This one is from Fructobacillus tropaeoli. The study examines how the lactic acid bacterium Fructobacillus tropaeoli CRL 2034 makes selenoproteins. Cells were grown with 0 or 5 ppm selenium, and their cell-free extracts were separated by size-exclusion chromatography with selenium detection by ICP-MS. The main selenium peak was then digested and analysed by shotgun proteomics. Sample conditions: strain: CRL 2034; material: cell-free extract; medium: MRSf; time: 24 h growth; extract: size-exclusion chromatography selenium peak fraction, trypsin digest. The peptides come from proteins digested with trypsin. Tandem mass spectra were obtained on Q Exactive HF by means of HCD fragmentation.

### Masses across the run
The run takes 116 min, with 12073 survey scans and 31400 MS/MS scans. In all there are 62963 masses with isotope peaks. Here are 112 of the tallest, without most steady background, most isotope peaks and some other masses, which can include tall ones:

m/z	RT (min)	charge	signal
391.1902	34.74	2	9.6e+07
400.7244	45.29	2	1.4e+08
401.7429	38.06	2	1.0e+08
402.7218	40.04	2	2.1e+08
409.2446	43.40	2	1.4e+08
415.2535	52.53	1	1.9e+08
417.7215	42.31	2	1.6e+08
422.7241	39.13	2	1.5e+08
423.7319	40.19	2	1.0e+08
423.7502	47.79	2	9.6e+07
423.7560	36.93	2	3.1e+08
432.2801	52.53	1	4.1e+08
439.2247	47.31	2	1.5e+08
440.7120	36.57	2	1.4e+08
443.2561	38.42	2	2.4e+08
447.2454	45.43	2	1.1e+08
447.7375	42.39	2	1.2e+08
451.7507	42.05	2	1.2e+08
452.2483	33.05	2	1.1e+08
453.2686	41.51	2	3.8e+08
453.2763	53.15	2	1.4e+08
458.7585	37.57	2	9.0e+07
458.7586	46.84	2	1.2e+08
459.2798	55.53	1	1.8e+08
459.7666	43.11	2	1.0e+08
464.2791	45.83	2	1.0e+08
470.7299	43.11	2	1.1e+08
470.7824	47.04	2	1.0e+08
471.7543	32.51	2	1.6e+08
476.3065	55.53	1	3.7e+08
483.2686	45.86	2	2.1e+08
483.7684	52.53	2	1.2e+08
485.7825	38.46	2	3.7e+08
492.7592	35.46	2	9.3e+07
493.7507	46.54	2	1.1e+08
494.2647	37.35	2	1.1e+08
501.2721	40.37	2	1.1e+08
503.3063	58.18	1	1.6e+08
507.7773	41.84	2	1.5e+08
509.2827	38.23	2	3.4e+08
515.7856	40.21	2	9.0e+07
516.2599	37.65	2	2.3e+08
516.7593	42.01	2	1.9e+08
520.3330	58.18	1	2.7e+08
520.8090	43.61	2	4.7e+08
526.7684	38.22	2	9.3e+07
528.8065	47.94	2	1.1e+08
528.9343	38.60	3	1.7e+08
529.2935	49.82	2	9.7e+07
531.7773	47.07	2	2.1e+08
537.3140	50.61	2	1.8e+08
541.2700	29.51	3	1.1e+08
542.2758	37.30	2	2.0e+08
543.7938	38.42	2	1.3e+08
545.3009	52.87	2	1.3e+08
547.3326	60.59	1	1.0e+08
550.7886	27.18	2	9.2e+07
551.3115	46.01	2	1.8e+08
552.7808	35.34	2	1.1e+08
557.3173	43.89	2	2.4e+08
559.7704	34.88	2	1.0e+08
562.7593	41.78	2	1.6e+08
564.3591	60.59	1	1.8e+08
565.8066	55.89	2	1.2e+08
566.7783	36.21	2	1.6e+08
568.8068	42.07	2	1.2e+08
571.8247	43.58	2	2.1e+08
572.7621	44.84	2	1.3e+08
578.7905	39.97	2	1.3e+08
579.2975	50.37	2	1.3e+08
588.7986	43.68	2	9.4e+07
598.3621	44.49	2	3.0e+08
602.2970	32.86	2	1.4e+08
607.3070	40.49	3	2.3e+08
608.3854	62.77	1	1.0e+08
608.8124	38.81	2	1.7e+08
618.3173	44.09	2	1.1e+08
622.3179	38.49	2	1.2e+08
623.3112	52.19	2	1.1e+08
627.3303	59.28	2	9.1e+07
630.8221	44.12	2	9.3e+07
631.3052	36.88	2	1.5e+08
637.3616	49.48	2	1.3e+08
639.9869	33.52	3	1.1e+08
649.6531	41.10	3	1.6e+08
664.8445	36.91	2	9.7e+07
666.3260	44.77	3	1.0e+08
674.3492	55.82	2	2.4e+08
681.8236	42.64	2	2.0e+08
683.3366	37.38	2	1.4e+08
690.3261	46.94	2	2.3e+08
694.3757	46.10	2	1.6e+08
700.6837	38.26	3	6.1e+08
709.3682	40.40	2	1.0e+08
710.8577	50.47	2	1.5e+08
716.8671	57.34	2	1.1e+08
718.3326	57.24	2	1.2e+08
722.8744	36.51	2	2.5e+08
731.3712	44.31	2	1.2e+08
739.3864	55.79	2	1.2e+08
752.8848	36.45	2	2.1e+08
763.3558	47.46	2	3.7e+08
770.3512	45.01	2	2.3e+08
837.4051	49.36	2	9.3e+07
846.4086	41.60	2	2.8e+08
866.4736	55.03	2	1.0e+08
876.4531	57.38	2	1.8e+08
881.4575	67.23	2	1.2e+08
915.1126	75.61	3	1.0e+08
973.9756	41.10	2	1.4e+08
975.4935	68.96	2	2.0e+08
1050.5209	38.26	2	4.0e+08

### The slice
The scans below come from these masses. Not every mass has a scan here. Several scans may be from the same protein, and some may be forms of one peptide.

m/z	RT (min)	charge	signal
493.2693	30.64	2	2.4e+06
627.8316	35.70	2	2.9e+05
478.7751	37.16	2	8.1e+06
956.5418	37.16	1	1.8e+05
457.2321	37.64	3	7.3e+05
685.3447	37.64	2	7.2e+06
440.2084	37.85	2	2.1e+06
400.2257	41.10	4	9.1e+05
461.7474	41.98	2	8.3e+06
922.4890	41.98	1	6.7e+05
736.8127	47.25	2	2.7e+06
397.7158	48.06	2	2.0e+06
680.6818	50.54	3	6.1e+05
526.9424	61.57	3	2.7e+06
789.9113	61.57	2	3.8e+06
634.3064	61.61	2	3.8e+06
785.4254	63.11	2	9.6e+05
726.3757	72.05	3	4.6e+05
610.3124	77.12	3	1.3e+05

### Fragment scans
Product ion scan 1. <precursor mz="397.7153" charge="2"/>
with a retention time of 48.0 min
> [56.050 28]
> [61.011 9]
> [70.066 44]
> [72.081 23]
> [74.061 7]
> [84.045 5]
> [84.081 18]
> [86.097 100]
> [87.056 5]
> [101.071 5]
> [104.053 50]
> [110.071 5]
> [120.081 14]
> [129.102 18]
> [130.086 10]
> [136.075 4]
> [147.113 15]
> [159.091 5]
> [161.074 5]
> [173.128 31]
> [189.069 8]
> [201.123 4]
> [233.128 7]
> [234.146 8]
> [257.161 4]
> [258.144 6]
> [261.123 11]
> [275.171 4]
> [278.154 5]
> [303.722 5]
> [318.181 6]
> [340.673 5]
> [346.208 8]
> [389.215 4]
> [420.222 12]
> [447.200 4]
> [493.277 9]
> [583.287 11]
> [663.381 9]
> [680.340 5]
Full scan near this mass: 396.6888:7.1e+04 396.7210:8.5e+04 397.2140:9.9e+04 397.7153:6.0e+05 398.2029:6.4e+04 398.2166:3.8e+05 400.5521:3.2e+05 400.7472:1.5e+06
ID: AMVFAQK
Posterior probability: 95%
Fragment assignments:
immonium V	72.081
immonium Q-NH3	84.045
immonium K-NH3	84.081
immonium Q	101.071
immonium M	104.053
immonium F	120.081
y1-H2O	129.102
y1-NH3	130.086
y1	147.113
y2-H2O	257.161
y2-NH3	258.144
y2	275.171
VFA internal	318.181
y3	346.208
y4	493.277

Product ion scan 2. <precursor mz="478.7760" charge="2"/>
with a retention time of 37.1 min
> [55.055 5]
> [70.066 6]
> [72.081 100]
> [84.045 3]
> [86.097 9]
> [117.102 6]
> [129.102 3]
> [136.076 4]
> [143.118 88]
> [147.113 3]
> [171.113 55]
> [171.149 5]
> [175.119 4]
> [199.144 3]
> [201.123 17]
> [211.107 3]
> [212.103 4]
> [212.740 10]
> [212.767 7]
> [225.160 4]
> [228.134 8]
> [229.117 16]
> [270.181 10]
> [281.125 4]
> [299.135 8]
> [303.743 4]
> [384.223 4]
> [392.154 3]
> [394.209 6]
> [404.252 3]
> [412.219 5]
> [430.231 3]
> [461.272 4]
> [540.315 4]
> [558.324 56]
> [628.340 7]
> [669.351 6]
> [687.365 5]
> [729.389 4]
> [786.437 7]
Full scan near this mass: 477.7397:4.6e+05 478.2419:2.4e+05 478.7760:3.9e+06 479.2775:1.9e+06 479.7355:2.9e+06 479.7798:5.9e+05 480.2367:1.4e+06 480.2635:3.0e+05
ID: AVVEPGGSIK
Posterior probability: 99%
Fragment assignments:
immonium P	70.066
immonium V	72.081
immonium E-H2O	84.045
immonium L/I	86.097
y1-H2O	129.102
a2	143.118
y1	147.113
b2	171.113
VV-CO internal	171.149
VV internal	199.144
SI internal	201.123
VE-H2O internal	211.107
PGG internal	212.103
VE internal	229.117
b3	270.181
PGGS internal	299.135
y4	404.252
PGGSI internal	412.219
y5	461.272
y6-H2O	540.315
y6	558.324
y7-H2O	669.351
y7	687.365
y8	786.437

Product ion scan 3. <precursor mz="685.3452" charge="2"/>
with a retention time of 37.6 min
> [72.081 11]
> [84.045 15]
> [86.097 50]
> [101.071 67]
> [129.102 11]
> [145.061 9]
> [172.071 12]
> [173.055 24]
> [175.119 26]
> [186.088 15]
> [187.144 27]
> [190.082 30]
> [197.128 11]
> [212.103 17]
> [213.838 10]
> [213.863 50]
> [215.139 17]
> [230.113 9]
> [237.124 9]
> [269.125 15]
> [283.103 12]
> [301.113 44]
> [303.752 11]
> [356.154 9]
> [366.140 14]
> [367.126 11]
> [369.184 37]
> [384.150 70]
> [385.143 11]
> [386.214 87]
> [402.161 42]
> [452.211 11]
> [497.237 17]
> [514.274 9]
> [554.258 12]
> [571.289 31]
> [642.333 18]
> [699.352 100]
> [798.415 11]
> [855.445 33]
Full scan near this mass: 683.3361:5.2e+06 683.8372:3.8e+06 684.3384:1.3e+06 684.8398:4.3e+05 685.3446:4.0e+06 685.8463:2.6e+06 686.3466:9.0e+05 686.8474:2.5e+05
ID: DGQTLGVGAGQPNR
Posterior probability: 99%
Fragment assignments:
immonium V	72.081
immonium Q-NH3	84.045
immonium L/I	86.097
immonium Q	101.071
a2	145.061
b2	173.055
y1	175.119
GQ internal	186.088
TL-CO internal	187.144
TL-H2O internal	197.128
PN internal	212.103
TL internal	215.139
QT internal	230.113
b3-H2O	283.103
b3	301.113
y3-NH3	369.184
b4-H2O	384.150
y3	386.214
b4	402.161
b5-H2O	497.237
y4	514.274
b6-H2O	554.258
y5	571.289
y6	642.333
y7	699.352
y8	798.415
y9	855.445

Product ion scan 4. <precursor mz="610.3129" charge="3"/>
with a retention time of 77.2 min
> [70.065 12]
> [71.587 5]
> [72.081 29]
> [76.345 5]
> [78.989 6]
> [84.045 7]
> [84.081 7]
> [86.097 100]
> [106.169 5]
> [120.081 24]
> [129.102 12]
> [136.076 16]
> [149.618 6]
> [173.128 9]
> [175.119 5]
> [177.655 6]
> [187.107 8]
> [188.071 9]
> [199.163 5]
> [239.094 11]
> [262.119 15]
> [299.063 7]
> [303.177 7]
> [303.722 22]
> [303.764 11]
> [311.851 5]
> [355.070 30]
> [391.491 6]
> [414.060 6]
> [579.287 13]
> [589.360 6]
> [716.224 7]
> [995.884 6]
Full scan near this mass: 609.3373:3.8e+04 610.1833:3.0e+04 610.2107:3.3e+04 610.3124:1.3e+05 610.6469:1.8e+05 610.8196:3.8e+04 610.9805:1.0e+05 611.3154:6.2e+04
ID: FNLYVNDLASLFEQR
Posterior probability: 75%
Fragment assignments:
immonium V	72.081
immonium E-H2O	84.045
immonium L/I	86.097
immonium F	120.081
immonium Y	136.076
y1	175.119
b2	262.119
y2	303.177
y4	579.287

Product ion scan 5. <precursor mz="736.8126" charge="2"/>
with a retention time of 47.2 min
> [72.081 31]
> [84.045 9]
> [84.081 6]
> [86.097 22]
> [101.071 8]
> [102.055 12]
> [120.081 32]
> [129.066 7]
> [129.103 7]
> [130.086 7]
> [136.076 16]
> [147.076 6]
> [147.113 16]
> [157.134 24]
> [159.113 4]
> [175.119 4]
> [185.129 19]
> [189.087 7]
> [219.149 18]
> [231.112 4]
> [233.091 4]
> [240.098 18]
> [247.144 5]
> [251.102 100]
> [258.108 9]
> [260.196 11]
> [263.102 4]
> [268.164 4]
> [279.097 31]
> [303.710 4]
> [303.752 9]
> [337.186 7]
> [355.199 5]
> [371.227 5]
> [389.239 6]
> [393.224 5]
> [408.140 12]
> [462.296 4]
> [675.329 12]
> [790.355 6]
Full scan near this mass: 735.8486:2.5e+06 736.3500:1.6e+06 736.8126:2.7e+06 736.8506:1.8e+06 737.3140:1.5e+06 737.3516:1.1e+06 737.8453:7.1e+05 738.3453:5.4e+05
ID: DYEQFDGNDELK
Posterior probability: 99%
Fragment assignments:
immonium E-H2O	84.045
immonium K-NH3	84.081
immonium L/I	86.097
immonium Q	101.071
immonium E	102.055
immonium F	120.081
y1-H2O	129.103
y1-NH3	130.086
immonium Y	136.076
y1	147.113
EQ-H2O internal	240.098
a2	251.102
EQ internal	258.108
y2	260.196
FD internal	263.102
b2	279.097
y3-H2O	371.227
y3	389.239
b3	408.140
y6	675.329
y7	790.355

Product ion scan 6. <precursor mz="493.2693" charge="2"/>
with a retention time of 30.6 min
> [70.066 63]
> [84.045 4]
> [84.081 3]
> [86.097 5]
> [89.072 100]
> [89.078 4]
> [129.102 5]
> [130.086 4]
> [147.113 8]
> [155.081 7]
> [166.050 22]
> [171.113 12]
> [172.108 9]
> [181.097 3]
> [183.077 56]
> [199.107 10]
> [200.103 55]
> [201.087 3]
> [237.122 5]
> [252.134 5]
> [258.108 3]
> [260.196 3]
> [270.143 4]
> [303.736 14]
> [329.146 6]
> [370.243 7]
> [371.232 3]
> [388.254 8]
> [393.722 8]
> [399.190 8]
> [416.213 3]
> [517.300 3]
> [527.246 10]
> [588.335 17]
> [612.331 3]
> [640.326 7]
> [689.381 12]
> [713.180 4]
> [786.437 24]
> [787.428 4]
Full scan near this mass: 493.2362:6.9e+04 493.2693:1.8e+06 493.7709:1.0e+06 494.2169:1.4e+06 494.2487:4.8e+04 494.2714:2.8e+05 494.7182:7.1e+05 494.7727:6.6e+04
ID: AQPTAEQLK
Posterior probability: 99%
Fragment assignments:
immonium P	70.066
immonium E-H2O	84.045
immonium K-NH3	84.081
immonium L/I	86.097
y1-H2O	129.102
y1-NH3	130.086
y1	147.113
PT-CO internal	171.113
a2	172.108
PT-H2O internal	181.097
b2-NH3	183.077
PT internal	199.107
b2	200.103
AE internal	201.087
PTA-H2O internal	252.134
EQ internal	258.108
y2	260.196
PTA internal	270.143
AEQ internal	329.146
y3-H2O	370.243
y3-NH3	371.232
y3	388.254
y7++	393.722
PTAE internal	399.190
y4	517.300
PTAEQ internal	527.246
y5	588.335
PTAEQL internal	640.326
y6	689.381
y7	786.437

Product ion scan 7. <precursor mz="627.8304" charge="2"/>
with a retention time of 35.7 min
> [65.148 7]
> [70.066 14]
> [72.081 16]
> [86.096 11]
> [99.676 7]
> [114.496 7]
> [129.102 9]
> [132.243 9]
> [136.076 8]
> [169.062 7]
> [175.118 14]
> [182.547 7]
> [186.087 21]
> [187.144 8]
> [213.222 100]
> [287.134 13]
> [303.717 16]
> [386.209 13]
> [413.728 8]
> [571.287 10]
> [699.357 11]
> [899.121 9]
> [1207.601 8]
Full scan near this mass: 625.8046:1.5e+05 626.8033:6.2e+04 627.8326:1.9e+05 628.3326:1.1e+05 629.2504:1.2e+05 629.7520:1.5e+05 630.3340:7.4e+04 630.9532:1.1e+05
Relative to scan 3, this peptide measures about 115.03 Da lighter. The peaks in common include that scan's y1, y3, y5 and y7. Shifted by that mass: that scan's b3 to 186.087 (b2 here), b4 to 287.134 (b3 here).
ID: GQTLGVGAGQPNR
Posterior probability: 99%
Fragment assignments:
immonium P	70.066
immonium V	72.081
immonium L/I	86.096
b2-NH3	169.062
y1	175.118
b2	186.087
b3	287.134
y3	386.209
y5	571.287
y7	699.357

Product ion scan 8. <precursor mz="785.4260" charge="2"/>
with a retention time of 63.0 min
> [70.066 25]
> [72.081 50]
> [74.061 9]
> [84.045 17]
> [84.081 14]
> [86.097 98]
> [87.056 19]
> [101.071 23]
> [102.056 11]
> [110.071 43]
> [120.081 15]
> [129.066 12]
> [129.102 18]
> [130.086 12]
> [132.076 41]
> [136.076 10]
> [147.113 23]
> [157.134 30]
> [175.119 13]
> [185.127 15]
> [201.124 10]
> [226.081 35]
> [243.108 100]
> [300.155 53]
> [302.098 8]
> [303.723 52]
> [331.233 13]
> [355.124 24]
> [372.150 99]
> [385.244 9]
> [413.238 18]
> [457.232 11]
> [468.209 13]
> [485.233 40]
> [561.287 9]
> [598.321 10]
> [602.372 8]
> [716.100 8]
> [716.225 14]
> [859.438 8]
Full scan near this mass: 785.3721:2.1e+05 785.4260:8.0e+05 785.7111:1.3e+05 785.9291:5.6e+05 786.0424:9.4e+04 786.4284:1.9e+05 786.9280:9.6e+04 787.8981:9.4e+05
ID: NQEIILGQIDDALK
Posterior probability: 99%
Fragment assignments:
immonium E-H2O	84.045
immonium K-NH3	84.081
immonium L/I	86.097
a1	87.056
immonium Q	101.071
immonium E	102.056
y1-H2O	129.102
y1-NH3	130.086
y1	147.113
AL-CO internal	157.134
AL internal	185.127
b2-NH3	226.081
b2	243.108
DAL internal	300.155
DDA internal	302.098
y3	331.233
b3-NH3	355.124
b3	372.150
b4-NH3	468.209
b4	485.233
y5	561.287
b5	598.321

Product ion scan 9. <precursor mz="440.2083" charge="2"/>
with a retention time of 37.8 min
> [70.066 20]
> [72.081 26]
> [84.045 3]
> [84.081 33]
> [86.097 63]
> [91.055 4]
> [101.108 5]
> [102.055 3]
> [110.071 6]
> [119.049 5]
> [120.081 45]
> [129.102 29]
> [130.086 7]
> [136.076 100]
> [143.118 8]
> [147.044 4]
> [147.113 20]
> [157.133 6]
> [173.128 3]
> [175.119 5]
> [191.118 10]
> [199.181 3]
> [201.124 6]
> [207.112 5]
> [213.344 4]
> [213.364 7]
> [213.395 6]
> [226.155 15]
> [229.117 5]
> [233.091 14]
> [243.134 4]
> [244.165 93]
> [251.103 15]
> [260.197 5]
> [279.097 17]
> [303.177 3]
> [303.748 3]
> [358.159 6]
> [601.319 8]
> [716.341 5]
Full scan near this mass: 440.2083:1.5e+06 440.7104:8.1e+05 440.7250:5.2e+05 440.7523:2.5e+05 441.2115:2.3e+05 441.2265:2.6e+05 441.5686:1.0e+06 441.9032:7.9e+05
ID: YDLEDPK
Posterior probability: 99%
Fragment assignments:
immonium P	70.066
immonium E-H2O	84.045
immonium K-NH3	84.081
immonium L/I	86.097
immonium K	101.108
immonium E	102.055
y1-H2O	129.102
y1-NH3	130.086
immonium Y	136.076
y1	147.113
DL-CO internal	201.124
y2-H2O	226.155
DL internal	229.117
LE internal	243.134
y2	244.165
a2	251.103
b2	279.097
DLE internal	358.159
y5	601.319
y6	716.341

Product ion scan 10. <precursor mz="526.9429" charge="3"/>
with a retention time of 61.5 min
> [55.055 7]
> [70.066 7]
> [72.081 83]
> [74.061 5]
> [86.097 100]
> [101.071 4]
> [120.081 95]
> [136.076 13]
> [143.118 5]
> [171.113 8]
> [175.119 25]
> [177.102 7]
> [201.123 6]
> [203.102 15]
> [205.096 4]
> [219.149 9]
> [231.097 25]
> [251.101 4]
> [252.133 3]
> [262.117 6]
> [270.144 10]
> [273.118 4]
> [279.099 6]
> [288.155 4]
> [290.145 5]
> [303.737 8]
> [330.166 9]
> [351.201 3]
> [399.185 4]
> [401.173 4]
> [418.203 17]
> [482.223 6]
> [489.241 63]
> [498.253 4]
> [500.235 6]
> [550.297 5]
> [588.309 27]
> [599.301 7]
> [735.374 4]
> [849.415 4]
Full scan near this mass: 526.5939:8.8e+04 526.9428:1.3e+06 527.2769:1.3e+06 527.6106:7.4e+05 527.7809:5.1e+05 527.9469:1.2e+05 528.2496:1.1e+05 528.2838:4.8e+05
ID: TEVTSVLGGFVAQDR
Posterior probability: 99%
Fragment assignments:
immonium V	72.081
a1	74.061
immonium L/I	86.097
immonium Q	101.071
immonium F	120.081
LG-CO internal	143.118
LG internal	171.113
y1	175.119
GF-CO internal	177.102
VT internal	201.123
a2	203.102
GF internal	205.096
b2	231.097
GGF internal	262.117
VTS-H2O internal	270.144
y2-NH3	273.118
VTS internal	288.155
y2	290.145
b3	330.166
y3	418.203
y4	489.241
b5-H2O	500.235
y5	588.309
b6-H2O	599.301
y6	735.374
y8	849.415

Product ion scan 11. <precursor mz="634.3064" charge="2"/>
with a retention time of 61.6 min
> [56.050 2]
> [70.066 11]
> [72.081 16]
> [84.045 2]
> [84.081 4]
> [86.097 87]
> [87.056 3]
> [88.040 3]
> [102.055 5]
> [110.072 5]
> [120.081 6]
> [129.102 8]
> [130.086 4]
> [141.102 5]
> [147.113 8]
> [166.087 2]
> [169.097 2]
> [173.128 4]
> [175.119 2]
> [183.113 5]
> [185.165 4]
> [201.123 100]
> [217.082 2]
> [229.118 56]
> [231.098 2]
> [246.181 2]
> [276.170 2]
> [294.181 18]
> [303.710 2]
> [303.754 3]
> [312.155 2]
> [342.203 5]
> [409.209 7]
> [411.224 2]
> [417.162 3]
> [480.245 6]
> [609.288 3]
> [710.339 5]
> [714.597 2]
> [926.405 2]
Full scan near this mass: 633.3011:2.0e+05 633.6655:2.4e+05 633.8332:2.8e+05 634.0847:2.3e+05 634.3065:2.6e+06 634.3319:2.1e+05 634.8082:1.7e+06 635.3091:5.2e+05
ID: DLLSETEADFK
Posterior probability: 99%
Fragment assignments:
immonium E-H2O	84.045
immonium K-NH3	84.081
immonium L/I	86.097
a1	88.040
immonium E	102.055
immonium F	120.081
y1-H2O	129.102
y1-NH3	130.086
y1	147.113
a2	201.123
SE internal	217.082
b2	229.118
ET internal	231.098
y2-H2O	276.170
y2	294.181
b3	342.203
y3	409.209
b4-H2O	411.224
TEAD internal	417.162
y4	480.245
y5	609.288
y6	710.339
y8	926.405

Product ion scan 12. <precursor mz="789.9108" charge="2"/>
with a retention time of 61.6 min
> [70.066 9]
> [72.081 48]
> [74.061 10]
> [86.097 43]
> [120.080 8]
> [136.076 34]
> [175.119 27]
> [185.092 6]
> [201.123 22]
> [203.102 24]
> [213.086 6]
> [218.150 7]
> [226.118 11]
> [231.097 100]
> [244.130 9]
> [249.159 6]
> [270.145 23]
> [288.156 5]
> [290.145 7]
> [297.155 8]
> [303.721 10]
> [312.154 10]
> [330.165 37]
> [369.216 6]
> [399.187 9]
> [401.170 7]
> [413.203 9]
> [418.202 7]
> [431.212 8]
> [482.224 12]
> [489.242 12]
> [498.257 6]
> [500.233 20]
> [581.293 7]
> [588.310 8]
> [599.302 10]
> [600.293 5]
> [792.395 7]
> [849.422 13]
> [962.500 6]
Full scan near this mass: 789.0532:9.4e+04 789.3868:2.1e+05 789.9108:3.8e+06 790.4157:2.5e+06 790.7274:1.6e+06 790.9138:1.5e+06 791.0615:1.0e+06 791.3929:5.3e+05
The same neutral mass as scan 10, in a different charge state and at about the same time. The peaks in common include scan 10's b2, b3, y1, y2, y3, y4, y5 and y8.
ID: TEVTSVLGGFVAQDR
Posterior probability: 99%
Fragment assignments:
immonium V	72.081
a1	74.061
immonium L/I	86.097
immonium F	120.080
y1	175.119
VT internal	201.123
a2	203.102
b2-H2O	213.086
b2	231.097
VTS-H2O internal	270.145
VTS internal	288.156
y2	290.145
b3-H2O	312.154
b3	330.165
b4-H2O	413.203
y3	418.202
b4	431.212
y4	489.242
b5-H2O	500.233
y5	588.310
b6-H2O	599.302
y7	792.395
y8	849.422
y9	962.500

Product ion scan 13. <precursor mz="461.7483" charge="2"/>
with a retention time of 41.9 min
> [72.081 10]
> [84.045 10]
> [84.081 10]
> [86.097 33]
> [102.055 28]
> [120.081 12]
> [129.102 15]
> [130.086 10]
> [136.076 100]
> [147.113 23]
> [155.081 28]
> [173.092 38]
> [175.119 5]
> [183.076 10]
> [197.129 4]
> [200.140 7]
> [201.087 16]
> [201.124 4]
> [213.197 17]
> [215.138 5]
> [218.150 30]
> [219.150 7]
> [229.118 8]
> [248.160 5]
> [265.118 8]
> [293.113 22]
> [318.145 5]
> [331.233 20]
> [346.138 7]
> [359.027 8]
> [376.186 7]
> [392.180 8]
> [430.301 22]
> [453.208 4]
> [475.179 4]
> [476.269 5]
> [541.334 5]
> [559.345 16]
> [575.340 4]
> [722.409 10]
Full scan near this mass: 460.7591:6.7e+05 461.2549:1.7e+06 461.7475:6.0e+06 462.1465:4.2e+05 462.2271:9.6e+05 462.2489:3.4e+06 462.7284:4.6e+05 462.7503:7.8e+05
ID: EAYEVLAK
Posterior probability: 98%
Fragment assignments:
immonium V	72.081
immonium E-H2O	84.045
immonium K-NH3	84.081
immonium L/I	86.097
a1	102.055
y1-H2O	129.102
y1-NH3	130.086
immonium Y	136.076
y1	147.113
a2	173.092
b2-H2O	183.076
y2-H2O	200.140
b2	201.087
y2-NH3	201.124
y2	218.150
y2 isotope	219.150
EV internal	229.118
YE-CO internal	265.118
YE internal	293.113
y3	331.233
b3-H2O	346.138
YEV internal	392.180
y4	430.301
b4-H2O	475.179
y5-H2O	541.334
y5	559.345
y6	722.409

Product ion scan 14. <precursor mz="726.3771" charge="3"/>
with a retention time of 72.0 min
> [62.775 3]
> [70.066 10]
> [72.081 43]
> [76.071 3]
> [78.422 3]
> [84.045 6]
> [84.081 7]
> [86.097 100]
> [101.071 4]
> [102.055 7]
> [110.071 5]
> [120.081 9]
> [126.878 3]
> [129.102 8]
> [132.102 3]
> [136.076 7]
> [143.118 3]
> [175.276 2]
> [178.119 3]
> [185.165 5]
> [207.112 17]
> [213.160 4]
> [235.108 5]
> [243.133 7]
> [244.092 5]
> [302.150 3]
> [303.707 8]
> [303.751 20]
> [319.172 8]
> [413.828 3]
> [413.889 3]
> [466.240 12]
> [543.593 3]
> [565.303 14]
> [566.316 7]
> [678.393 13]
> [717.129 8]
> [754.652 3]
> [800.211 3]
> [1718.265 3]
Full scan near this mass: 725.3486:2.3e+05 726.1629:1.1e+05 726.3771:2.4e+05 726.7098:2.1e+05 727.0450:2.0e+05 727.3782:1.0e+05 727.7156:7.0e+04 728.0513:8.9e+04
ID: DQDSIDKADELGLVLVFSGR
Posterior probability: 90%
Fragment assignments:
immonium V	72.081
immonium E-H2O	84.045
immonium K-NH3	84.081
immonium L/I	86.097
immonium Q	101.071
immonium E	102.055
immonium F	120.081
LV-CO internal	185.165
FS-CO internal	207.112
LV internal	213.160
FS internal	235.108
EL internal	243.133
b2	244.092
y3	319.172
y4	466.240
y5	565.303
y6	678.393

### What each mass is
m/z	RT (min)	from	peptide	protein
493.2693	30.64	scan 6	AQPTAEQLK	purH
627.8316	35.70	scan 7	GQTLGVGAGQPNR	purH
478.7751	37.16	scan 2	AVVEPGGSIK	purH
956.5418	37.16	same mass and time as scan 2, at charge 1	AVVEPGGSIK	purH
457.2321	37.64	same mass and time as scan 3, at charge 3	DGQTLGVGAGQPNR	purH
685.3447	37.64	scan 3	DGQTLGVGAGQPNR	purH
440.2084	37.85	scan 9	YDLEDPK	Deoxyadenosine/deoxycytidine kinase (Dck) (A0A3F3HEP2)
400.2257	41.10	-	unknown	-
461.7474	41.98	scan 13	EAYEVLAK	purH
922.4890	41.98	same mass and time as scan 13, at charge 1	EAYEVLAK	purH
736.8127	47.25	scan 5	DYEQFDGNDELK	Deoxyadenosine/deoxycytidine kinase (Dck) (A0A3F3HEP2)
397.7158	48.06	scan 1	AMVFAQK	purH
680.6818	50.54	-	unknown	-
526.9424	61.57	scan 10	TEVTSVLGGFVAQDR	purH
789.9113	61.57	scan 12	TEVTSVLGGFVAQDR	purH
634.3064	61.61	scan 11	DLLSETEADFK	purH
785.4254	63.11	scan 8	NQEIILGQIDDALK	Deoxyadenosine/deoxycytidine kinase (Dck) (A0A3F3HEP2)
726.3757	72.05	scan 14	DQDSIDKADELGLVLVFSGR	purH
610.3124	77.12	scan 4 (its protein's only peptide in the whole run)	FNLYVNDLASLFEQR (uncertain)	O-antigen polymerase (A0ABM9MRD0), if the peptide is right (rests on one peptide)

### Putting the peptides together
- Scans 1, 2, 3, 6, 7, 10, 11, 12, 13 and 14: 9 peptides of Bifunctional purine biosynthesis protein PurH (purH, A0A3F3H2U7). These scans cover residues 331-338, 357-382, 387-402, 417-430 and 474-503 of its 508 residues.
- Scans 5, 8 and 9: 3 peptides of Deoxyadenosine/deoxycytidine kinase (Dck) (FTRO_0022040, A0A3F3HEP2). These scans cover residues 146-157 and 187-207 of its 210 residues.